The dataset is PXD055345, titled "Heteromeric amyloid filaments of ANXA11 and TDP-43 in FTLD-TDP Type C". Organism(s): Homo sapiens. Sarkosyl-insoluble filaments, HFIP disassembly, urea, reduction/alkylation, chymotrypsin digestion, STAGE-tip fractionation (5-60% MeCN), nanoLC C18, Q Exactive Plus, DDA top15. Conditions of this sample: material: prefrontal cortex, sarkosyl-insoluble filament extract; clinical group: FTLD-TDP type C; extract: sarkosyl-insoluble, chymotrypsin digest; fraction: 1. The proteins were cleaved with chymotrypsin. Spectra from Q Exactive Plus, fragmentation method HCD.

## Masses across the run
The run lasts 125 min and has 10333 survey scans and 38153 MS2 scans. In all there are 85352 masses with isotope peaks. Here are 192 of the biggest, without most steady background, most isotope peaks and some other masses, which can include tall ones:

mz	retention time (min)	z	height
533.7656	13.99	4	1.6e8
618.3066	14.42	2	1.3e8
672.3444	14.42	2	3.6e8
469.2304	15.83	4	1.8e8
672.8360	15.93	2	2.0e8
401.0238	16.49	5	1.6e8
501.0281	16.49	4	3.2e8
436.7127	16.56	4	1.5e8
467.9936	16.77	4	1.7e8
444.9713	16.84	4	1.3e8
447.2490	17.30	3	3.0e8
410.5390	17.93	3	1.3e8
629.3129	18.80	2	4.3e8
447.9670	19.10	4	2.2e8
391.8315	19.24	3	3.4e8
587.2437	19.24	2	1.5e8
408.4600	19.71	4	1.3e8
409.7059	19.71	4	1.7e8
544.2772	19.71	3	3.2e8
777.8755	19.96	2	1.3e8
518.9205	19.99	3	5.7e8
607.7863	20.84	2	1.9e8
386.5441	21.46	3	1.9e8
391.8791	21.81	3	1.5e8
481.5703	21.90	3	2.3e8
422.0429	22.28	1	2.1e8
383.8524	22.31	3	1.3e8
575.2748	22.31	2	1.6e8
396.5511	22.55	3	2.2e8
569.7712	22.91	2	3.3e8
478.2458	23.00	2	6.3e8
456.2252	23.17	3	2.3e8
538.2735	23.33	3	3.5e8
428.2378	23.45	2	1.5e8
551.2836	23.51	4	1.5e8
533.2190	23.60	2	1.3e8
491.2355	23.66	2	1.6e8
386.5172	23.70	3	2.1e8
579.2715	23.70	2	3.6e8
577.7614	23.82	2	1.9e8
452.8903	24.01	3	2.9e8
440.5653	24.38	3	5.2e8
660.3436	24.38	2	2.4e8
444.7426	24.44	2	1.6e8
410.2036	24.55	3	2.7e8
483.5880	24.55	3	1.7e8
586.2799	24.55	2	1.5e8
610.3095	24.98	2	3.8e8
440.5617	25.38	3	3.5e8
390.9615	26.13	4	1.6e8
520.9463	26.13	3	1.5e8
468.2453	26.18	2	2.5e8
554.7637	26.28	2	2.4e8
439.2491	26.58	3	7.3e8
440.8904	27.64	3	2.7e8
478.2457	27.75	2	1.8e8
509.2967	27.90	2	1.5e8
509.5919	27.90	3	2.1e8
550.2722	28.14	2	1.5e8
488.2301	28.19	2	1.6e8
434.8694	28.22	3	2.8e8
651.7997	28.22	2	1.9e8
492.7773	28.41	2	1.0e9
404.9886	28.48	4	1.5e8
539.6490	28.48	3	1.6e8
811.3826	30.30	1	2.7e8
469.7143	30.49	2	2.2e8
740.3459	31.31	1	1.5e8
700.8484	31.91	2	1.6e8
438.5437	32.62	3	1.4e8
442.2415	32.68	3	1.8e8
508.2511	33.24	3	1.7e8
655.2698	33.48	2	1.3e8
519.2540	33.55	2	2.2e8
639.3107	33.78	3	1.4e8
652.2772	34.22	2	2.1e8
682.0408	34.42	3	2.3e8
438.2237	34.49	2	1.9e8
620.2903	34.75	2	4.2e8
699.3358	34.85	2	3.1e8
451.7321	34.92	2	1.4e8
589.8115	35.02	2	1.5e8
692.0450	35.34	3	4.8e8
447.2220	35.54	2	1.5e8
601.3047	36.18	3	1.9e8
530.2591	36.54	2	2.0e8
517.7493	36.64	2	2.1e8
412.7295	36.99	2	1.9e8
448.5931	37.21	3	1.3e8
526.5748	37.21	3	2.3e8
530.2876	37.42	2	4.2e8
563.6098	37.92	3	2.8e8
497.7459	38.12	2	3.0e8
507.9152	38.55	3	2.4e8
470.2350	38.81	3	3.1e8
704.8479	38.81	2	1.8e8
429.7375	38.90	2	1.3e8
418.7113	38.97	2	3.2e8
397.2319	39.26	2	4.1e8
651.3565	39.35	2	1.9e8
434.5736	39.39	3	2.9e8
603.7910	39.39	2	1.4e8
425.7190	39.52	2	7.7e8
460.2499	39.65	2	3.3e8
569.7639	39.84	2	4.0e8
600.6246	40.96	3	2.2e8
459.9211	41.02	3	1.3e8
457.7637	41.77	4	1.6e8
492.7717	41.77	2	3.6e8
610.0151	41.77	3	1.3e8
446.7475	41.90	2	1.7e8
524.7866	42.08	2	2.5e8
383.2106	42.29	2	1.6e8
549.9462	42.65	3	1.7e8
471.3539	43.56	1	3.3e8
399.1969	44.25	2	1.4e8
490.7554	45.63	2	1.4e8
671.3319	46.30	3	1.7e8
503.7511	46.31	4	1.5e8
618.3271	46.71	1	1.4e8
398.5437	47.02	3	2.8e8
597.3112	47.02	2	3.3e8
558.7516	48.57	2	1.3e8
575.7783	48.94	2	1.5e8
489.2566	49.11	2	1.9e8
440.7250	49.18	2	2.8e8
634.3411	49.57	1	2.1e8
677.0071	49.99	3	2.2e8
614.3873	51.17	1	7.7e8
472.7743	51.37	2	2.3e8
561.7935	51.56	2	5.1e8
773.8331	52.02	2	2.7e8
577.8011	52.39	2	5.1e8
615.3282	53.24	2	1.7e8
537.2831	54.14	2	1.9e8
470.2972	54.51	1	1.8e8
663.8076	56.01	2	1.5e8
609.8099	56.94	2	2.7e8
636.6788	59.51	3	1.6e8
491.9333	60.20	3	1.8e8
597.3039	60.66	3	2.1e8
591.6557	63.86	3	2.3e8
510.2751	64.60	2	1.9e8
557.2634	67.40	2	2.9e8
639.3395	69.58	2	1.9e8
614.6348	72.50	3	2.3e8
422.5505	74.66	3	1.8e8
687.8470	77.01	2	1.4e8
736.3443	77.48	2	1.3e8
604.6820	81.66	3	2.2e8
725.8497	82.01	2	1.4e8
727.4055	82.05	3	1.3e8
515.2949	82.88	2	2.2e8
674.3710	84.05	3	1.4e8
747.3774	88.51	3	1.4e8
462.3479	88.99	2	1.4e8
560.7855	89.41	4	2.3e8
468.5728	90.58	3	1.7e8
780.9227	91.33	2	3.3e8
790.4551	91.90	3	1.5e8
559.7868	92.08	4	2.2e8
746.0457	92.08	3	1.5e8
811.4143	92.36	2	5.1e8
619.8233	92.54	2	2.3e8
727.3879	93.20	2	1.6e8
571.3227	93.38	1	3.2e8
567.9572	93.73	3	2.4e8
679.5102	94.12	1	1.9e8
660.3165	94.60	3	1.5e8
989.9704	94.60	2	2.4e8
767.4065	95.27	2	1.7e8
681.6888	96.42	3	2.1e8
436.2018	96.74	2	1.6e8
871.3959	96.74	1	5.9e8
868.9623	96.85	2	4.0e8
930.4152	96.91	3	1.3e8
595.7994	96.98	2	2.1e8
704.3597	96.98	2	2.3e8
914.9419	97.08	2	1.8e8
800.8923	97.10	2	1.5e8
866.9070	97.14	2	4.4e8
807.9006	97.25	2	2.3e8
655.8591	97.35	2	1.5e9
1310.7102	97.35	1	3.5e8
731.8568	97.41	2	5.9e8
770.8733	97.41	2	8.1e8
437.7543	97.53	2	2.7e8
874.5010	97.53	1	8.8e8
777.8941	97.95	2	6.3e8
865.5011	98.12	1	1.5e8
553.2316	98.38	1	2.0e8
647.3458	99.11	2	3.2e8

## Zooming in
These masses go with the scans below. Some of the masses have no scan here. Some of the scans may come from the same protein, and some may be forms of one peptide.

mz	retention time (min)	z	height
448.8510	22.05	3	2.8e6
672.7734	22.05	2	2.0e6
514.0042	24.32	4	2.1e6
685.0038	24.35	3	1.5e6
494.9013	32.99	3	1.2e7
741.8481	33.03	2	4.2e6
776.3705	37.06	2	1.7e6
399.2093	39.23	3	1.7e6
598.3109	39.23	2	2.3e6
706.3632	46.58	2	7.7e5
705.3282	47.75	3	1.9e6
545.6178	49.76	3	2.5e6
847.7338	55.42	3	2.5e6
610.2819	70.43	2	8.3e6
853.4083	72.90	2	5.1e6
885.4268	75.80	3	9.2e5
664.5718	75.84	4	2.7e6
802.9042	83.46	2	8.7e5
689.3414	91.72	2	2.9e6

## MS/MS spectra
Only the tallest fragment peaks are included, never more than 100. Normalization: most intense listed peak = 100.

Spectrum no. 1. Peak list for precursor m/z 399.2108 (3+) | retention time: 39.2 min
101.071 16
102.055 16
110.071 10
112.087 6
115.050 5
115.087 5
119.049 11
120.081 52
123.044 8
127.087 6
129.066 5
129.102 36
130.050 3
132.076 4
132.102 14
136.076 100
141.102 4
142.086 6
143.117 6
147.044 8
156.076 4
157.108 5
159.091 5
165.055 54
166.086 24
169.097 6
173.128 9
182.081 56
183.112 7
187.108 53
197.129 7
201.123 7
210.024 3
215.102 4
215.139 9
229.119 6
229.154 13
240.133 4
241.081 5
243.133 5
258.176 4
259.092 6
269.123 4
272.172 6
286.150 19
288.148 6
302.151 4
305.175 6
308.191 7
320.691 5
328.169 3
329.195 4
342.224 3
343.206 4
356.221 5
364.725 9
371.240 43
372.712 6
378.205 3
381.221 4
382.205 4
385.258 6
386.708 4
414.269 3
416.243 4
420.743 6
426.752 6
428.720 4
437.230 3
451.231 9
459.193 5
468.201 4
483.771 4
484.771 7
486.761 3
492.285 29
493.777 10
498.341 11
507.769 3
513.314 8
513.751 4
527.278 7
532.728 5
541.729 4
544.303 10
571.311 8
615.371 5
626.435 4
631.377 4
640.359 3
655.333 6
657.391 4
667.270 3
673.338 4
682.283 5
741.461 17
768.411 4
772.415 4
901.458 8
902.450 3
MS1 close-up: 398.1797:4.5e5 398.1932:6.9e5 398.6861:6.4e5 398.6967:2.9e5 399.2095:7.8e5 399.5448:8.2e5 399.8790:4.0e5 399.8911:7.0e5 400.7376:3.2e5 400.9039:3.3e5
Candidate: RMKQVEELY
How sure: 99%
Competing matches: -
Peaks accounted for:
- 101.071: imm(Q)
- 102.055: imm(E)
- 112.087: imm(R-NH3)
- 136.076: imm(Y)
- 182.081: y1
- 288.148: b2
- 386.708: b6^2
- 416.243: b3
- 451.231: b7^2
- 507.769: b8^2
- 527.278: b4-NH3
- 544.303: b4
- 772.415: b6
- 901.458: b7

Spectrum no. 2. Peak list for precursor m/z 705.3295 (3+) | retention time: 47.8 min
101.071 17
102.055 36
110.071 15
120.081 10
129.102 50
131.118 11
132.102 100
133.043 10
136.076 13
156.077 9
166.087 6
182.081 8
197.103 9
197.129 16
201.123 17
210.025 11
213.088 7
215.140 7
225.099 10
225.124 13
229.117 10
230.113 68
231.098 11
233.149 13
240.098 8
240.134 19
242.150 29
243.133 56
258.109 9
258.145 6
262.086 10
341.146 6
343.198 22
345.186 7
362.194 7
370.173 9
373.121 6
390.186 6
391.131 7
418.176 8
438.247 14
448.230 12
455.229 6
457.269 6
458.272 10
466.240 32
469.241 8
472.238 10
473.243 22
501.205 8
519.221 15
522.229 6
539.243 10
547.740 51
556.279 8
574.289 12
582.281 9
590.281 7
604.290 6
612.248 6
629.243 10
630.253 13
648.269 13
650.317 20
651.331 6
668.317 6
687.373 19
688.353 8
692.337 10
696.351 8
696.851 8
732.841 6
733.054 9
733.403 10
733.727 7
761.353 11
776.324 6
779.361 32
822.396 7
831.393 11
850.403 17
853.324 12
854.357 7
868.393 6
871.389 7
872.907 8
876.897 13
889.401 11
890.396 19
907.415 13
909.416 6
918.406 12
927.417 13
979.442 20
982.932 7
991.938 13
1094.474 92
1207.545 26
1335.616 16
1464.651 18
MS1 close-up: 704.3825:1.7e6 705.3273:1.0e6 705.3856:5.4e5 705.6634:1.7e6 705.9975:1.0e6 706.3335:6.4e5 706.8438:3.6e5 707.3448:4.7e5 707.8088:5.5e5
Candidate: IQSHPESAEDLQEKC(+57.02)TEL
How sure: 99%
Competing matches: -
Peaks accounted for:
- 101.071: imm(Q)
- 102.055: imm(E)
- 110.071: imm(H)
- 132.102: y1
- 133.043: imm(C(cam))
- 197.103: internal-SH-CO
- 201.123: internal-DL-CO
- 213.088: internal-TE-H2O
- 225.099: internal-SH
- 225.124: b2-NH3
- 229.117: internal-DL
- 230.113: internal-QE-CO
- 231.098: internal-TE
- 240.098: internal-QE-H2O
- 240.134: internal-EK-H2O
- 242.150: b2
- 243.133: y2-H2O
- 258.109: internal-QE
- 258.145: internal-EK
- 262.086: internal-C(+57.02)T
- 362.194: y3
- 390.186: b7^2
- 391.131: internal-C(+57.02)TE
- 418.176: internal-EKC(+57.02)
- 438.247: a4
- 448.230: b4-H2O
- 466.240: b4
- 519.221: internal-EKC(+57.02)T
- 522.229: y4
- 547.740: b10^2
- 604.290: b11^2
- 629.243: internal-PESAED
- 650.317: y5
- 668.317: b12^2
- 692.337: b6
- 732.841: b13^2
- 761.353: b7-H2O
- 779.361: b7
- 850.403: b8
- 868.393: b15-NH3^2
- 876.897: b15^2
- 889.401: y7-H2O
- 890.396: y7-NH3
- 907.415: y7
- 918.406: b16-H2O^2
- 927.417: b16^2
- 979.442: b9
- 982.932: b17-H2O^2
- 991.938: b17^2
- 1094.474: b10
- 1207.545: b11
- 1335.616: b12
- 1464.651: b13

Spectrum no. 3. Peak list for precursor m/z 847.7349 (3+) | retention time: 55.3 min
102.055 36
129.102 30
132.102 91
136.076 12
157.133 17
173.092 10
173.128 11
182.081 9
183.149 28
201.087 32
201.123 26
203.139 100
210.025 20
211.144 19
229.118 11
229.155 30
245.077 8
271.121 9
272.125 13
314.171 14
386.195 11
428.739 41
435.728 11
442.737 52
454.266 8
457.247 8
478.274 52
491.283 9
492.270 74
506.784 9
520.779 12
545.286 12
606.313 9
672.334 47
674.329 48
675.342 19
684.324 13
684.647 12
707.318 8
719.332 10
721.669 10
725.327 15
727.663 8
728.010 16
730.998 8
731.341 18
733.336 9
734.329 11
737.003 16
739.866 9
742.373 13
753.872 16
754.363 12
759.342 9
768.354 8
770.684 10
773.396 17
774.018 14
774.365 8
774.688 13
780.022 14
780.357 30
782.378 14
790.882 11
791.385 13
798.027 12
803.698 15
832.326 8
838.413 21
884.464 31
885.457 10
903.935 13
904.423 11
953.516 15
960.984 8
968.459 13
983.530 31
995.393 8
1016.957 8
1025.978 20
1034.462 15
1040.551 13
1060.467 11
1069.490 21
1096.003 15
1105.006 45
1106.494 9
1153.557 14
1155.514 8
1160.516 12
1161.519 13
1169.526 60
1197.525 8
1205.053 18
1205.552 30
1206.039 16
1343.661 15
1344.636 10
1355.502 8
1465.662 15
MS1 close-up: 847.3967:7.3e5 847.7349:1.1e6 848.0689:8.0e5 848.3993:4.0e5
Candidate: MREKEPIVGSTDYGKDEDSAEAL selected as M+1
How sure: 99%
Competing matches: -
Peaks accounted for:
- 102.055: imm(E)
- 132.102: y1
- 136.076: imm(Y)
- 173.092: internal-AE-CO
- 183.149: internal-PI-CO
- 201.087: internal-AE
- 203.139: y2
- 211.144: internal-PI
- 245.077: internal-DE
- 271.121: b2-NH3
- 272.125: internal-AEA
- 314.171: y3-H2O
- 386.195: b6^2
- 442.737: b7^2
- 454.266: internal-PIVGS
- 492.270: b8^2
- 520.779: b9^2
- 545.286: b4
- 606.313: b11-NH3^2
- 672.334: b12^2
- 674.329: b5
- 753.872: b13^2
- 782.378: b14^2
- 884.464: b7
- 903.935: b16^2
- 968.459: b17^2
- 983.530: b8
- 1016.957: b18-H2O^2
- 1025.978: b18^2
- 1034.462: y10
- 1040.551: b9
- 1069.490: b19^2
- 1096.003: b20-H2O^2
- 1105.006: b20^2
- 1160.516: b21-H2O^2
- 1169.526: b21^2
- 1197.525: y11
- 1205.053: b22^2
- 1205.552: b22^2+i
- 1343.661: b12

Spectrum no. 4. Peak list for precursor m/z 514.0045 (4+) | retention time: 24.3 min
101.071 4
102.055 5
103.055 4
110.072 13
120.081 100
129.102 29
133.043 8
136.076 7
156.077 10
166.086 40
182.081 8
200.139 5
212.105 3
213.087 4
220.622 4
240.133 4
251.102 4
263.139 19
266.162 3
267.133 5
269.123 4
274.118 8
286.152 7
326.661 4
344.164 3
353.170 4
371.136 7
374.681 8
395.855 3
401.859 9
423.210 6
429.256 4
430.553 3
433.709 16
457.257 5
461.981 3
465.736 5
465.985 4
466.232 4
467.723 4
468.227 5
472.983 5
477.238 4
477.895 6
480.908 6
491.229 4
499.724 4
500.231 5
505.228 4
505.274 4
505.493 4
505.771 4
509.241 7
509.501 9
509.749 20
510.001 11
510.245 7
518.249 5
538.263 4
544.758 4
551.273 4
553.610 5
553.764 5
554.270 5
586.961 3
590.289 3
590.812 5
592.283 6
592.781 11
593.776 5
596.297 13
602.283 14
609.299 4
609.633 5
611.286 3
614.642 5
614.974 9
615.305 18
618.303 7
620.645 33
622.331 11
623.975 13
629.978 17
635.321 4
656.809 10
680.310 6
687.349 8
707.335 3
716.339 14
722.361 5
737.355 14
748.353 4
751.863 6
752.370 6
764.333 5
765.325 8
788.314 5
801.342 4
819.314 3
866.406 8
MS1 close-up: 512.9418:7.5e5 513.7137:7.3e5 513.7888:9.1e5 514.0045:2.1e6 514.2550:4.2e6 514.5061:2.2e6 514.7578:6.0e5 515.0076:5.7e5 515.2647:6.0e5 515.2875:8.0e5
Candidate: ERHQEHRTEIDARAGTF
How sure: 99%
Competing matches: -
Peaks accounted for:
- 101.071: imm(Q)
- 102.055: a1
- 110.072: imm(H)
- 120.081: imm(F)
- 166.086: y1
- 212.105: b3^2
- 267.133: y2
- 269.123: b2-NH3
- 286.152: b2
- 401.859: b9^3
- 423.210: b3
- 477.895: b11^3
- 509.501: prec-H2O^4
- 509.749: prec-NH3^4
- 510.001: prec-NH3^4+i
- 551.273: b4
- 553.610: b13^3
- 593.776: b9-NH3^2
- 596.297: b15^3
- 602.283: b9^2
- 622.331: y6
- 629.978: b16^3
- 680.310: b5
- 687.349: y12^2
- 707.335: b11-H2O^2
- 716.339: b11^2
- 737.355: y7
- 751.863: b12^2
- 752.370: b12^2+i

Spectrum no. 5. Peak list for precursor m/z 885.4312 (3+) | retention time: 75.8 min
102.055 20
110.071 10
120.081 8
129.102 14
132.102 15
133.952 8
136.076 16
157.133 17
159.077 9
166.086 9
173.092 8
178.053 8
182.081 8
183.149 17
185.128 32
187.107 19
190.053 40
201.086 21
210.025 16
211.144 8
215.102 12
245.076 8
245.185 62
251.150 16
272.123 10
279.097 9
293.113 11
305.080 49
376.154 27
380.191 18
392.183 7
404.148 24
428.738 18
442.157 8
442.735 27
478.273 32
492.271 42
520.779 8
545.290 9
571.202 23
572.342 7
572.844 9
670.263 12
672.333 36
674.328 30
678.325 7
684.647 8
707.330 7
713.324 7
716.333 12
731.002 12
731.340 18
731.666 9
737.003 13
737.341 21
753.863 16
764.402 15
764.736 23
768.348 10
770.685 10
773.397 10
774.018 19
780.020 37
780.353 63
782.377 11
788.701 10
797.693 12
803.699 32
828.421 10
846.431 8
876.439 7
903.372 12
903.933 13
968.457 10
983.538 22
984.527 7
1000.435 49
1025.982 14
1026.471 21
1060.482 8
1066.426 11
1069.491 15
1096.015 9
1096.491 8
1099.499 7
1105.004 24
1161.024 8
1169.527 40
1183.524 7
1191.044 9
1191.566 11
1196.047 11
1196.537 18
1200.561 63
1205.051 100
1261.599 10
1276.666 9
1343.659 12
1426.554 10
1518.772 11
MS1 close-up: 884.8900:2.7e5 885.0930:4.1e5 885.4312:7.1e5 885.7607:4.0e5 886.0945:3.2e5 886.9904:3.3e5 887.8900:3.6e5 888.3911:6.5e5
Candidate: MREKEPIVGSTDYGKDEDSAEALL selected as M+1
How sure: 99%
Competing matches: -
Peaks accounted for:
- 102.055: imm(E)
- 132.102: y1
- 136.076: imm(Y)
- 245.185: y2
- 272.123: internal-AEA
- 442.735: b7^2
- 492.271: b8^2
- 520.779: b9^2
- 545.290: b4
- 672.333: b12^2
- 674.328: b5
- 713.324: y13^2
- 753.863: b13^2
- 782.377: b14^2
- 846.431: b15^2
- 903.933: b16^2
- 968.457: b17^2
- 983.538: b8
- 1025.982: b18^2
- 1060.482: b19-H2O^2
- 1069.491: b19^2
- 1096.015: b20-H2O^2
- 1096.491: b20-NH3^2
- 1105.004: b20^2
- 1161.024: b21-NH3^2
- 1169.527: b21^2
- 1196.047: b22-H2O^2
- 1196.537: b22-NH3^2
- 1205.051: b22^2
- 1261.599: b23^2
- 1343.659: b12

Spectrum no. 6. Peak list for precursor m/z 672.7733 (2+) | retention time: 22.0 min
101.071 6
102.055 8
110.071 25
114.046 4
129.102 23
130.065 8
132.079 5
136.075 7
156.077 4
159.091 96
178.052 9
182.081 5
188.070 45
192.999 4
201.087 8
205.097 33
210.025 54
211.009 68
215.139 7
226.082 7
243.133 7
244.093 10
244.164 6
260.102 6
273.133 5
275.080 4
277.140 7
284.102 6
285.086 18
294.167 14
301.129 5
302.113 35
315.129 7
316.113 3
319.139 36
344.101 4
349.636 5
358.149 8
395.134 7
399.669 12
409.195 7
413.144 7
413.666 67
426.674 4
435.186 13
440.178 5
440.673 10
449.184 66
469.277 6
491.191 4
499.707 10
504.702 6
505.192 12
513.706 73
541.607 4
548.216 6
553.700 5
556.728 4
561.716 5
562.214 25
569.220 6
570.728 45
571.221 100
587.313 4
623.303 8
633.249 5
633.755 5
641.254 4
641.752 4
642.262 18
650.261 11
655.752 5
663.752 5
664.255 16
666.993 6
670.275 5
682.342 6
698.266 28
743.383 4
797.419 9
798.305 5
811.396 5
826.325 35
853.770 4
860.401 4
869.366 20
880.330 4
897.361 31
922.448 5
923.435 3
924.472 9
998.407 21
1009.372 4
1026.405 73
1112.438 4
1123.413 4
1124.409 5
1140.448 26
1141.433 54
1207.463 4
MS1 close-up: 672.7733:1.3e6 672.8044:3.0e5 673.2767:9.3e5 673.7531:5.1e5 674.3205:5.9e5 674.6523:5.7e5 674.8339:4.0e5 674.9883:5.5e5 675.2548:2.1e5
Candidate: HRDC(+57.02)EQAENW
How sure: 99%
Competing matches: -
Peaks accounted for:
- 101.071: imm(Q)
- 102.055: imm(E)
- 110.071: imm(H)
- 159.091: imm(W)
- 201.087: internal-AE
- 205.097: y1
- 226.082: internal-EN-H2O
- 244.093: internal-EN
- 277.140: b2-NH3
- 294.167: b2
- 301.129: y2-H2O
- 302.113: y2-NH3
- 315.129: internal-AEN
- 319.139: y2
- 349.636: b5^2
- 409.195: b3
- 413.666: b6^2
- 440.178: b7-H2O^2
- 440.673: b7-NH3^2
- 449.184: b7^2
- 504.702: b8-H2O^2
- 505.192: b8-NH3^2
- 513.706: b8^2
- 561.716: b9-H2O^2
- 562.214: b9-NH3^2
- 569.220: b4
- 570.728: b9^2
- 664.255: prec-NH3^2
- 670.275: a5
- 698.266: b5
- 826.325: b6
- 869.366: a7
- 880.330: b7-NH3
- 897.361: b7
- 998.407: a8
- 1009.372: b8-NH3
- 1026.405: b8
- 1123.413: b9-NH3
- 1124.409: b9-NH3+i
- 1140.448: b9

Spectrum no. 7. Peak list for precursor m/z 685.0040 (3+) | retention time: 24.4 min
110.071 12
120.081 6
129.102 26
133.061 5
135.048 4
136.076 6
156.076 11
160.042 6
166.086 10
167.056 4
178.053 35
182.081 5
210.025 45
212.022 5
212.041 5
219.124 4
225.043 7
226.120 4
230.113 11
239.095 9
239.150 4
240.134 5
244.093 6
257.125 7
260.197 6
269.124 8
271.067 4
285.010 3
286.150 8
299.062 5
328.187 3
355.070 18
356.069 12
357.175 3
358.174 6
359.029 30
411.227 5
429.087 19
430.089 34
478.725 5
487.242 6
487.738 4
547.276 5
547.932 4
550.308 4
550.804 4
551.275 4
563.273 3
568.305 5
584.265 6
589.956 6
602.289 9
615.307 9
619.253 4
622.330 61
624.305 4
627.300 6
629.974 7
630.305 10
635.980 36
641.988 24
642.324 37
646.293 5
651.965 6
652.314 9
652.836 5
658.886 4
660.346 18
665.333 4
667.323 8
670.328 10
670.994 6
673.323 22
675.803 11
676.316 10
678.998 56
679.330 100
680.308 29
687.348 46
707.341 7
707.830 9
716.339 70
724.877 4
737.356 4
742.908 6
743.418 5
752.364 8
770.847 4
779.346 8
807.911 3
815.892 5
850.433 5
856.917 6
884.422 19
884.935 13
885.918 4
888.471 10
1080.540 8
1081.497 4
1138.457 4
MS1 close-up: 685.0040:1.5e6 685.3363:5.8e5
The same neutral mass as scan 4, in a different charge state and at about the same time. The peaks in common include scan 4's b4, b5, b9^2, b11^2, y1, y6, y7 and y12^2.
Candidate: ERHQEHRTEIDARAGTF
How sure: 99%
Competing matches: -
Peaks accounted for:
- 110.071: imm(H)
- 120.081: imm(F)
- 166.086: y1
- 230.113: internal-AGT
- 269.124: b2-NH3
- 286.150: b2
- 478.725: b7-NH3^2
- 487.242: b7^2
- 551.275: b4
- 589.956: y15^3
- 602.289: b9^2
- 622.330: y6
- 641.988: y16^3
- 642.324: y16^3+i
- 652.314: a5
- 678.998: prec-H2O^3
- 679.330: prec-NH3^3
- 680.308: b5
- 687.348: y12^2
- 707.341: b11-H2O^2
- 707.830: b11-NH3^2
- 716.339: b11^2
- 737.356: y7
- 815.892: y14^2
- 850.433: y8
- 856.917: b14-NH3^2
- 884.422: y15^2
- 884.935: b15-H2O^2
- 1080.540: y10

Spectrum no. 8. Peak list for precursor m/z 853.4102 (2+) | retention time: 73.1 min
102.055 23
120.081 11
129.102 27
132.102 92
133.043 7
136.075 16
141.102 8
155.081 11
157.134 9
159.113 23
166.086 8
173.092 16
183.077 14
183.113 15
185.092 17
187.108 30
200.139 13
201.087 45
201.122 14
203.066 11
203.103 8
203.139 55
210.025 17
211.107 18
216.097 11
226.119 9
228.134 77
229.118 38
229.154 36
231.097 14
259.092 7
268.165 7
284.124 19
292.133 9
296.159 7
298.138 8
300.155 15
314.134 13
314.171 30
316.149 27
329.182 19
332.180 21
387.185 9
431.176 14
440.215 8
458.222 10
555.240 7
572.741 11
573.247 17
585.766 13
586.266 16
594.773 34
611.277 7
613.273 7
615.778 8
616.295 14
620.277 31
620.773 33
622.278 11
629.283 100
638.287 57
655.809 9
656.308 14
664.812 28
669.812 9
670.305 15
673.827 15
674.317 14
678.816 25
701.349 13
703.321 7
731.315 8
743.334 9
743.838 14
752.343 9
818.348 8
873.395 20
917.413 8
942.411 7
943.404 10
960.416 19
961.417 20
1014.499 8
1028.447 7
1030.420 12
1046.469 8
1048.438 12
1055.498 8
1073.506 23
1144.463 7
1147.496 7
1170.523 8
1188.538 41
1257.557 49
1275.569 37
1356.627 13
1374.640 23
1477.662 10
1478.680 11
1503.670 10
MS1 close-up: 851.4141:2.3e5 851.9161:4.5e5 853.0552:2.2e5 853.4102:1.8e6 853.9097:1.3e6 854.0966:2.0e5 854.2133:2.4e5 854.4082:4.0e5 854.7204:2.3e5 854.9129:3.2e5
Candidate: LNTEDKGDSLDSVEAL
How sure: 99%
Competing matches: -
Peaks accounted for:
- 102.055: imm(E)
- 132.102: y1
- 159.113: internal-SV-CO
- 173.092: internal-EA-CO
- 183.077: internal-EA-H2O
- 183.113: internal-SL-H2O
- 187.108: internal-SV
- 200.139: a2
- 201.087: internal-EA
- 201.122: internal-SL
- 203.066: internal-DS
- 203.103: internal-TE-CO
- 203.139: y2
- 211.107: b2-NH3
- 216.097: internal-NT
- 228.134: b2
- 229.118: internal-LD
- 231.097: internal-TE
- 298.138: internal-DSL-H2O
- 300.155: internal-VEA
- 314.171: y3-H2O
- 316.149: internal-DSL
- 329.182: b3
- 332.180: y3
- 387.185: internal-SVEA
- 431.176: internal-DSLD
- 440.215: b4-H2O
- 458.222: b4
- 555.240: b5-H2O
- 573.247: b5
- 585.766: b11-H2O^2
- 586.266: b11-NH3^2
- 594.773: b11^2
- 616.295: y12-NH3^2
- 629.283: b12-H2O^2
- 638.287: b12^2
- 678.816: b13-H2O^2
- 701.349: b6
- 743.334: b14-H2O^2
- 743.838: b14-NH3^2
- 752.343: b14^2
- 873.395: b8
- 942.411: b9-H2O
- 943.404: b9-NH3
- 960.416: b9
- 961.417: b9+i
- 1055.498: b10-H2O
- 1073.506: b10
- 1170.523: b11-H2O
- 1188.538: b11
- 1257.557: b12-H2O
- 1275.569: b12
- 1356.627: b13-H2O
- 1374.640: b13
- 1478.680: y14
- 1503.670: b14

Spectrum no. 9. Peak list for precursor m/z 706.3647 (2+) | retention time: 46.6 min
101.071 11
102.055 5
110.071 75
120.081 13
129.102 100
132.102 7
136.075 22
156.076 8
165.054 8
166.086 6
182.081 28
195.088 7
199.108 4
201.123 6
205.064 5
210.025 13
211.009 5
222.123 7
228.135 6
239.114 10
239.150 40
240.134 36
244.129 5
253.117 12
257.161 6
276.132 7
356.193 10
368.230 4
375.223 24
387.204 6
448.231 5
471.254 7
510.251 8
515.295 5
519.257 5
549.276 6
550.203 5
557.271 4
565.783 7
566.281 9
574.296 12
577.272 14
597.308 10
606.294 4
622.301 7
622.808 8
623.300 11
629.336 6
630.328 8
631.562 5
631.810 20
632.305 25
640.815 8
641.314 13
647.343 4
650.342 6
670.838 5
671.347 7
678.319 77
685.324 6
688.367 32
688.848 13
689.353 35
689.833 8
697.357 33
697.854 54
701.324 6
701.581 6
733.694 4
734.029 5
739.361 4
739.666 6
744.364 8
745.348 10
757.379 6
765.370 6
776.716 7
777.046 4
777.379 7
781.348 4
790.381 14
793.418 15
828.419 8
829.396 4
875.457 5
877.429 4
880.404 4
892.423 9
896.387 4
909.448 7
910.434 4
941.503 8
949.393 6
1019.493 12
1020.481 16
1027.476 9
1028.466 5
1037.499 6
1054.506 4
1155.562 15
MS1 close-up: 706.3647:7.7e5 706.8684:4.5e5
Candidate: QKKFDDFQKDL
How sure: 99%
Competing matches: -
Peaks accounted for:
- 101.071: a1
- 120.081: imm(F)
- 132.102: y1
- 239.150: b2-H2O
- 240.134: b2-NH3
- 257.161: b2
- 368.230: b3-NH3
- 375.223: y3
- 510.251: b8-H2O^2
- 515.295: b4-NH3
- 519.257: b8^2
- 574.296: b9-H2O^2
- 629.336: b5-H2O
- 630.328: b5-NH3
- 631.810: b10-H2O^2
- 632.305: b10-NH3^2
- 640.815: b10^2
- 647.343: b5
- 650.342: y5
- 697.357: prec-H2O^2
- 697.854: prec-NH3^2
- 744.364: b6-H2O
- 745.348: b6-NH3
- 765.370: y6
- 880.404: y7
- 892.423: b7-NH3
- 909.448: b7
- 1019.493: b8-H2O
- 1020.481: b8-NH3
- 1027.476: y8
- 1037.499: b8
- 1155.562: y9

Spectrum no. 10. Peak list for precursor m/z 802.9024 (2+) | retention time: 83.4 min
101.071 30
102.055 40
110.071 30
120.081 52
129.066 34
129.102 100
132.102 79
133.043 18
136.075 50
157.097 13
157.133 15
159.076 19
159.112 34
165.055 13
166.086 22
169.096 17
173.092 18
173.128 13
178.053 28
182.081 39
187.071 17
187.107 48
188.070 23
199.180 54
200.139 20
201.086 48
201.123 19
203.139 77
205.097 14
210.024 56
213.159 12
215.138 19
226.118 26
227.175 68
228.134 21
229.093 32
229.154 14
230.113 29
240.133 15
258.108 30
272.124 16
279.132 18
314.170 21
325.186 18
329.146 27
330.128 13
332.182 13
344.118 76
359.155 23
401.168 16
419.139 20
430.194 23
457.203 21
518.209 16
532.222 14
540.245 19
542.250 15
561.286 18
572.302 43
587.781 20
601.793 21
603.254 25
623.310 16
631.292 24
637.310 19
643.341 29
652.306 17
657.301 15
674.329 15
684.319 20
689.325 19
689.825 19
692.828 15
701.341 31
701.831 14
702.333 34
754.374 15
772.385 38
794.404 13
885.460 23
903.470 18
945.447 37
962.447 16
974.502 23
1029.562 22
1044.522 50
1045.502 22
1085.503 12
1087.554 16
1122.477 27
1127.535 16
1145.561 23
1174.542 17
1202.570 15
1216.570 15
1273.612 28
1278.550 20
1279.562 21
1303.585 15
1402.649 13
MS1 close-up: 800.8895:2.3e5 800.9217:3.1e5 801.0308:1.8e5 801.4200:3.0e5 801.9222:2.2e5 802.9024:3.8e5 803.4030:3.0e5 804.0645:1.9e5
Candidate: VSSDELAKDVTGAEAL
How sure: 99%
Competing matches: -
Peaks accounted for:
- 102.055: imm(E)
- 132.102: y1
- 159.112: a2
- 169.096: b2-H2O
- 187.107: b2
- 203.139: y2
- 230.113: internal-TGA
- 258.108: internal-GAE
- 272.124: internal-AEA
- 314.170: y3-H2O
- 329.146: internal-GAEA
- 332.182: y3
- 359.155: internal-TGAE
- 419.139: internal-SSDE
- 518.209: b5
- 561.286: y6
- 601.793: b12^2
- 631.292: b6
- 637.310: b13^2
- 674.329: a7
- 684.319: b7-H2O
- 692.828: b14-H2O^2
- 701.341: y14-NH3^2
- 701.831: b14^2
- 702.333: b7
- 794.404: prec-NH3^2
- 885.460: y9-H2O
- 903.470: y9
- 945.447: b9
- 974.502: y10
- 1044.522: b10
- 1127.535: b11-H2O
- 1145.561: b11
- 1202.570: b12
- 1273.612: b13
- 1402.649: b14

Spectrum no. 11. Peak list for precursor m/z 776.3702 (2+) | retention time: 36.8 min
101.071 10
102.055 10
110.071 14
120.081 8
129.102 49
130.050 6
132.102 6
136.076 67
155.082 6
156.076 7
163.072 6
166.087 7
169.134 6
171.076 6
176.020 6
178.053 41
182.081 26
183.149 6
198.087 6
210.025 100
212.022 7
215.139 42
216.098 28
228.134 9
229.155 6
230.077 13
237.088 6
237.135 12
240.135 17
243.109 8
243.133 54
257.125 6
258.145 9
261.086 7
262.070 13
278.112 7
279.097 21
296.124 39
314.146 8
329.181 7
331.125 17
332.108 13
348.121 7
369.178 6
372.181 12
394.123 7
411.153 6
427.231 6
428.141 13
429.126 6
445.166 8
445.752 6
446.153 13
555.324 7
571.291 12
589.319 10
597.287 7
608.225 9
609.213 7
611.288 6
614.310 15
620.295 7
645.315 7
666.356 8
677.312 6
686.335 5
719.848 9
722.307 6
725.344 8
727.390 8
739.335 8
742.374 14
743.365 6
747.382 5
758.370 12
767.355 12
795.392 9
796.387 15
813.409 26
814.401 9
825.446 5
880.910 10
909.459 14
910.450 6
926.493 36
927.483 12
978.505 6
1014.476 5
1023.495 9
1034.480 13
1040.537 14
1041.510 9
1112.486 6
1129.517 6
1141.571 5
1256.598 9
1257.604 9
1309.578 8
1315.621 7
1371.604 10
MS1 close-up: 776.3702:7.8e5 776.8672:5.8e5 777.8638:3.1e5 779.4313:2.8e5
Candidate: IEEKNQALNTDNY
How sure: 99%
Competing matches: -
Peaks accounted for:
- 101.071: imm(Q)
- 102.055: imm(E)
- 136.076: imm(Y)
- 182.081: y1
- 198.087: internal-NT-H2O
- 215.139: a2
- 216.098: internal-NT
- 228.134: internal-LN
- 230.077: internal-DN
- 240.135: internal-EK-H2O
- 243.109: internal-NQ
- 243.133: b2
- 258.145: internal-EK
- 278.112: y2-H2O
- 279.097: y2-NH3
- 296.124: y2
- 314.146: internal-NQA
- 329.181: internal-LNT
- 331.125: internal-NTD
- 372.181: b3
- 394.123: y3-NH3
- 411.153: y3
- 427.231: internal-NQAL
- 445.166: internal-NTDN
- 571.291: b10^2
- 597.287: b5-NH3
- 608.225: y5-H2O
- 609.213: y5-NH3
- 614.310: b5
- 620.295: b11-NH3^2
- 677.312: b12-NH3^2
- 722.307: y6-NH3
- 725.344: b6-NH3
- 739.335: y6
- 742.374: b6
- 767.355: prec-H2O^2
- 795.392: b7-H2O
- 796.387: b7-NH3
- 813.409: b7
- 909.459: b8-NH3
- 926.493: b8
- 1023.495: b9-NH3
- 1040.537: b9
- 1141.571: b10
- 1256.598: b11
- 1257.604: b11+i
- 1309.578: y11

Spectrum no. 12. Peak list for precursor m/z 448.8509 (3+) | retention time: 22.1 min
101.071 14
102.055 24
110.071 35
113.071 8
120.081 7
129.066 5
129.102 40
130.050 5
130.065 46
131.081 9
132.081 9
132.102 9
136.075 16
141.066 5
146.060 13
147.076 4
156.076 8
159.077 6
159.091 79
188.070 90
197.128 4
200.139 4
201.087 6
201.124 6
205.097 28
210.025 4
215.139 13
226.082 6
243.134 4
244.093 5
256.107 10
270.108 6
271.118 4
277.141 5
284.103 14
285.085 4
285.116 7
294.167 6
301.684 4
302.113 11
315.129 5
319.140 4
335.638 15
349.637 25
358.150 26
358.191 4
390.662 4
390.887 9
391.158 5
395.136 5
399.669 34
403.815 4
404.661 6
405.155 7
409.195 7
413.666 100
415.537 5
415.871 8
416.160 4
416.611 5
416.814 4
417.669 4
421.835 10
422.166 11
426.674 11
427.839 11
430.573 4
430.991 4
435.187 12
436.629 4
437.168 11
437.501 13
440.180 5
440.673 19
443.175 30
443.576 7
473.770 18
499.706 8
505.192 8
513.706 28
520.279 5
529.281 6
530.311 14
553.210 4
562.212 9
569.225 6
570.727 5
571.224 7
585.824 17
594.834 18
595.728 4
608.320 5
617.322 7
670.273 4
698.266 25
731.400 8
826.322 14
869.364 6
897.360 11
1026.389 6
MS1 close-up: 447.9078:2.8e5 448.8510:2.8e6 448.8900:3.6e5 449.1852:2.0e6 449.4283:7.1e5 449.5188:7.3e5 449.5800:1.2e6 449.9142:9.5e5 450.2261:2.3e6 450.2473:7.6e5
The same neutral mass as scan 6, in a different charge state and at about the same time. Recurring here: scan 6's b5^2, b6, b6^2, b7, b8^2, b9^2, y1 and y2.
Candidate: HRDC(+57.02)EQAENW
How sure: 99%
Competing matches: -
Peaks accounted for:
- 101.071: imm(Q)
- 102.055: imm(E)
- 110.071: imm(H)
- 159.091: imm(W)
- 205.097: y1
- 277.141: b2-NH3
- 285.116: b4^2
- 294.167: b2
- 302.113: y2-NH3
- 315.129: internal-AEN
- 319.140: y2
- 349.637: b5^2
- 404.661: b6-H2O^2
- 405.155: b6-NH3^2
- 409.195: b3
- 413.666: b6^2
- 440.180: b7-H2O^2
- 440.673: b7-NH3^2
- 443.175: prec-NH3^3
- 505.192: b8-NH3^2
- 513.706: b8^2
- 562.212: b9-NH3^2
- 569.225: b4
- 570.727: b9^2
- 571.224: b9^2+i
- 595.728: y9-NH3^2
- 670.273: a5
- 698.266: b5
- 826.322: b6
- 869.364: a7
- 897.360: b7

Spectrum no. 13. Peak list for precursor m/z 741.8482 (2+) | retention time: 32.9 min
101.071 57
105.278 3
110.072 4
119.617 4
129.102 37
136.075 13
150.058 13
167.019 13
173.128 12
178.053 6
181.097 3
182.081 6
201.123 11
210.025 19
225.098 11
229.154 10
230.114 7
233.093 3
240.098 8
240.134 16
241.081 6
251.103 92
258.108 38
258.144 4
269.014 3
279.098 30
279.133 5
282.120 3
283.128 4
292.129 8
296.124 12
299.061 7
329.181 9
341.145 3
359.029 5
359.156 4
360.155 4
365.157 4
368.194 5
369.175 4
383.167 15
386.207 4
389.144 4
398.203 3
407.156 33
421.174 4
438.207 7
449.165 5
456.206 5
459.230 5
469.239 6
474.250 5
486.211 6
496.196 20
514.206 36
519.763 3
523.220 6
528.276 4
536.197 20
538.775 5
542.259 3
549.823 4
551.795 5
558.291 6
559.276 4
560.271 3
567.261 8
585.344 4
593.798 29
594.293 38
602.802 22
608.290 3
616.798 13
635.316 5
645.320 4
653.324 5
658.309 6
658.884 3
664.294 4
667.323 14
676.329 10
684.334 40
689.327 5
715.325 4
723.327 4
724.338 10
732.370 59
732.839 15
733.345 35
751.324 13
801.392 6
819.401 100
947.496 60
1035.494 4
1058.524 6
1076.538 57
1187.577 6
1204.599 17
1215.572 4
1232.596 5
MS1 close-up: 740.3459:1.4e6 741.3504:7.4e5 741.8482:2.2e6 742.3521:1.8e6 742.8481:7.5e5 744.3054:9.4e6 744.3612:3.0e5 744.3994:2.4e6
Candidate: DYQEKSPREVTM
How sure: 99%
Competing matches: -
Peaks accounted for:
- 101.071: imm(Q)
- 136.075: imm(Y)
- 150.058: y1
- 173.128: internal-VT-CO
- 201.123: internal-VT
- 230.114: internal-QE-CO
- 233.093: y2-H2O
- 240.098: internal-QE-H2O
- 240.134: internal-EK-H2O
- 251.103: y2
- 258.108: internal-QE
- 258.144: internal-EK
- 279.098: b2
- 292.129: internal-YQ
- 389.144: b3-H2O
- 407.156: b3
- 421.174: internal-YQE
- 474.250: y8^2
- 536.197: b4
- 538.775: y9^2
- 567.261: b9^2
- 593.798: y10-H2O^2
- 594.293: y10-NH3^2
- 602.802: y10^2
- 608.290: b10-NH3^2
- 616.798: b10^2
- 635.316: y5
- 664.294: b5
- 667.323: b11^2
- 684.334: y11^2
- 723.327: a6
- 732.370: y6
- 732.839: prec-H2O^2
- 751.324: b6
- 801.392: y7-H2O
- 819.401: y7
- 947.496: y8
- 1058.524: y9-H2O
- 1076.538: y9
- 1187.577: y10-NH3
- 1204.599: y10
- 1215.572: b10-NH3
- 1232.596: b10

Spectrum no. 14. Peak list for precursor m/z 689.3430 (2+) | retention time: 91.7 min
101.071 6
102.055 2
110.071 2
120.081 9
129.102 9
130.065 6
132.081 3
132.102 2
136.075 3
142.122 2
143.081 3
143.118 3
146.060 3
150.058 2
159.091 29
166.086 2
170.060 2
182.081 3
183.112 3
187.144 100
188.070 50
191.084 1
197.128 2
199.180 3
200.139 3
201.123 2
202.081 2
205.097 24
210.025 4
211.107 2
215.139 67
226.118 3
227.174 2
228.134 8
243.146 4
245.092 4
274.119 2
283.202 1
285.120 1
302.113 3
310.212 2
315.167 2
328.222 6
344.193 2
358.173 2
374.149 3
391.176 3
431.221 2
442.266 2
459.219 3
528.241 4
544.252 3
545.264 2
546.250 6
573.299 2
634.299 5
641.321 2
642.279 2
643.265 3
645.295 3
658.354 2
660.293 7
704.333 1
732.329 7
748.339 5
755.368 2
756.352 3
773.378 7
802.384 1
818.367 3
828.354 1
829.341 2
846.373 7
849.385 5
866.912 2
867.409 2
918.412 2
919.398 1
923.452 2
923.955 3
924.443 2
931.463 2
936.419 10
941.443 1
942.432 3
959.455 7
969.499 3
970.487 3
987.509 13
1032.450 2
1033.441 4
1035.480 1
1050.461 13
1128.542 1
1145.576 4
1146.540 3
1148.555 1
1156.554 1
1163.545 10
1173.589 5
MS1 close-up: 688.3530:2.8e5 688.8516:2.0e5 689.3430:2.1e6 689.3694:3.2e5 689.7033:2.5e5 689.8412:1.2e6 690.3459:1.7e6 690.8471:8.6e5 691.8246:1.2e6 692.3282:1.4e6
Candidate: TLLNSTNKDWW
How sure: 99%
Competing matches: -
Peaks accounted for:
- 159.091: imm(W)
- 187.144: a2
- 197.128: b2-H2O
- 199.180: internal-LL-CO
- 200.139: internal-LN-CO
- 202.081: internal-NS
- 205.097: y1
- 215.139: b2
- 227.174: internal-LL
- 228.134: internal-LN
- 243.146: internal-NK
- 274.119: internal-DW-CO
- 302.113: internal-DW
- 310.212: b3-H2O
- 315.167: internal-LNS
- 328.222: b3
- 344.193: internal-TNK
- 358.173: internal-NKD
- 391.176: y2
- 431.221: internal-STNK
- 442.266: b4
- 459.219: internal-TNKD
- 544.252: internal-NKDW
- 634.299: y4
- 748.339: y5
- 849.385: y6
- 918.412: y7-H2O
- 919.398: y7-NH3
- 936.419: y7
- 969.499: b9-H2O
- 970.487: b9-NH3
- 987.509: b9
- 1032.450: y8-H2O
- 1033.441: y8-NH3
- 1050.461: y8
- 1156.554: b10-NH3
- 1163.545: y9
- 1173.589: b10

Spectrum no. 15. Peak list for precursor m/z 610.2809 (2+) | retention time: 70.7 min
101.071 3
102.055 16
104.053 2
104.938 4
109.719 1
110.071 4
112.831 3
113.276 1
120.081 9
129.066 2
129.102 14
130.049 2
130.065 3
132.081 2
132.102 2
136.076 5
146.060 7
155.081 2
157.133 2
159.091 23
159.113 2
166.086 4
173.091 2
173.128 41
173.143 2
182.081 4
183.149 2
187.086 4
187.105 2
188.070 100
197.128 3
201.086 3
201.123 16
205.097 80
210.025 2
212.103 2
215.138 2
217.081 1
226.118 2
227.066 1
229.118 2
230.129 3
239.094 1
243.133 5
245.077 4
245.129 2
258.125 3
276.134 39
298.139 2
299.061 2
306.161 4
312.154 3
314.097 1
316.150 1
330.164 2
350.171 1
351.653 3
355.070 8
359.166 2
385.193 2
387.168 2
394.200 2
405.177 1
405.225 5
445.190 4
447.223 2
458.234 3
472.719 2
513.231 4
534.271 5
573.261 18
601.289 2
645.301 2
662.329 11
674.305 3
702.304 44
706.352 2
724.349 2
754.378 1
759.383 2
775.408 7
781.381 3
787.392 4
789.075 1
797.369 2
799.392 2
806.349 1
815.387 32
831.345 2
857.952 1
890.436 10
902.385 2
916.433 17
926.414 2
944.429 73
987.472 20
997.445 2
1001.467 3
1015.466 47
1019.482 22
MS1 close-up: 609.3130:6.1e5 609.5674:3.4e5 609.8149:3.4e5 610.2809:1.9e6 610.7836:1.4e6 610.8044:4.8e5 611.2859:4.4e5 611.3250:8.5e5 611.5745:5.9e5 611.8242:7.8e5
Candidate: SRDVDEIEAW
How sure: 99%
Competing matches: -
Peaks accounted for:
- 102.055: imm(E)
- 159.091: imm(W)
- 173.091: internal-EA-CO
- 187.086: y1-H2O
- 201.086: internal-EA
- 205.097: y1
- 215.138: internal-EI-CO
- 217.081: internal-DE-CO
- 227.066: internal-DE-H2O
- 243.133: internal-EI
- 245.077: internal-DE
- 258.125: y2-H2O
- 276.134: y2
- 351.653: b6^2
- 359.166: b3
- 387.168: y3-H2O
- 405.177: y3
- 458.234: b4
- 472.719: b8^2
- 573.261: b5
- 674.305: a6
- 702.304: b6
- 787.392: a7
- 797.369: b7-H2O
- 815.387: b7
- 916.433: a8
- 926.414: b8-H2O
- 944.429: b8
- 987.472: a9
- 1015.466: b9

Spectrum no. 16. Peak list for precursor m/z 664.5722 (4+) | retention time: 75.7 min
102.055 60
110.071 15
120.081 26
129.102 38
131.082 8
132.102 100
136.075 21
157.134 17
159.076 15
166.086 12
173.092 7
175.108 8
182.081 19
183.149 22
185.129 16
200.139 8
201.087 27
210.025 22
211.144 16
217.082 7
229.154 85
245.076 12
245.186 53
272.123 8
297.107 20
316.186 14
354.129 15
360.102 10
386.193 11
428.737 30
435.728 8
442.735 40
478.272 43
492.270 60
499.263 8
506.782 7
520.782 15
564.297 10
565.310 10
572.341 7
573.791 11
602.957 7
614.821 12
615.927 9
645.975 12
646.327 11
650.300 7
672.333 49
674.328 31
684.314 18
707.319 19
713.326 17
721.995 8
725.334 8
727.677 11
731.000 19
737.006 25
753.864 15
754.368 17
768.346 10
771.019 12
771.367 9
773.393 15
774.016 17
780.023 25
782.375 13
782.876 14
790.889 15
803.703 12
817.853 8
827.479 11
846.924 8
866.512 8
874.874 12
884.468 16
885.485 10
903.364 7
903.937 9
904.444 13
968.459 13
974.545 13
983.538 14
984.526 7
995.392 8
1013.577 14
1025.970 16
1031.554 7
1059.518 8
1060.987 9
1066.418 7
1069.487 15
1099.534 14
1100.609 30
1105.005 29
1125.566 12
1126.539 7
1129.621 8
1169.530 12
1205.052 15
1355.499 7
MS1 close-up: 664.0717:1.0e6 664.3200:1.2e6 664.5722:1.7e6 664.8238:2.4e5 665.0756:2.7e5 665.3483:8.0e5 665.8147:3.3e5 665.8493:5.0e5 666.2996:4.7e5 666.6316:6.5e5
Candidate: MREKEPIVGSTDYGKDEDSAEALL selected as M+2
How sure: 99%
Competing matches: -
Peaks accounted for:
- 102.055: imm(E)
- 131.082: internal-SA-CO
- 132.102: y1
- 136.075: imm(Y)
- 157.134: internal-AL-CO
- 159.076: internal-SA
- 173.092: internal-AE-CO
- 183.149: internal-PI-CO
- 185.129: internal-AL
- 201.087: internal-AE
- 211.144: internal-PI
- 217.082: internal-TD
- 245.076: internal-DE
- 245.186: y2
- 272.123: internal-AEA
- 360.102: internal-DED
- 386.193: b6^2
- 442.735: b7^2
- 492.270: b8^2
- 520.782: b9^2
- 564.297: b10^2
- 602.957: b16^3
- 614.821: b11^2
- 645.975: b17^3
- 672.333: b12^2
- 674.328: b5
- 684.314: b18^3
- 713.326: y13^2
- 737.006: b20^3
- 753.864: b13^2
- 754.368: b13^2+i
- 780.023: b21^3
- 782.375: b14^2
- 782.876: b14^2+i
- 803.703: b22^3
- 884.468: b7
- 903.937: b16^2
- 904.444: b16^2+i
- 968.459: b17^2
- 983.538: b8
- 1025.970: b18^2
- 1069.487: b19^2
- 1105.005: b20^2
- 1169.530: b21^2
- 1205.052: b22^2

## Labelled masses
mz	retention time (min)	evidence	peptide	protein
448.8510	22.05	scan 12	HRDC(+57.02)EQAENW	SPTAN1
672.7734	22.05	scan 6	HRDC(+57.02)EQAENW	SPTAN1
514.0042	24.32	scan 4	ERHQEHRTEIDARAGTF	SPTAN1
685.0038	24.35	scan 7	ERHQEHRTEIDARAGTF	SPTAN1
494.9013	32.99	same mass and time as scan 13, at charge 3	DYQEKSPREVTM	SPTAN1
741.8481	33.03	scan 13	DYQEKSPREVTM	SPTAN1
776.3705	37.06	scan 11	IEEKNQALNTDNY	SPTAN1
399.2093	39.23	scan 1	RMKQVEELY	SPTAN1
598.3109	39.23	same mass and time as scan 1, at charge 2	RMKQVEELY	SPTAN1
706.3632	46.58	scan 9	QKKFDDFQKDL	SPTAN1
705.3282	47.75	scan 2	IQSHPESAEDLQEKC(+57.02)TEL	SPTAN1
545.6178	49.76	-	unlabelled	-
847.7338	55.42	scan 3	MREKEPIVGSTDYGKDEDSAEAL selected as M+1	SPTAN1
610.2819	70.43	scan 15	SRDVDEIEAW	SPTAN1
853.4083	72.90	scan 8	LNTEDKGDSLDSVEAL	SPTAN1
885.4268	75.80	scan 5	MREKEPIVGSTDYGKDEDSAEALL selected as M+1	SPTAN1
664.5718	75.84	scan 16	MREKEPIVGSTDYGKDEDSAEALL selected as M+2	SPTAN1
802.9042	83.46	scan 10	VSSDELAKDVTGAEAL	SPTAN1
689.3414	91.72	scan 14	TLLNSTNKDWW	SPTAN1

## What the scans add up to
- Scans 1, 2, 3, 4, 5, 6, 7, 8, 9, 10, 11, 12, 13, 14, 15 and 16: 13 peptides of Spectrin alpha chain, non-erythrocytic 1 (SPTAN1, Q13813). These scans cover residues 906-929, 977-988, 995-1005, 1065-1073, 1130-1140, 1249-1261, 1300-1317, 1362-1377, 1379-1395, 1451-1460, 1468-1483 and 1557-1566 of its 2472 residues.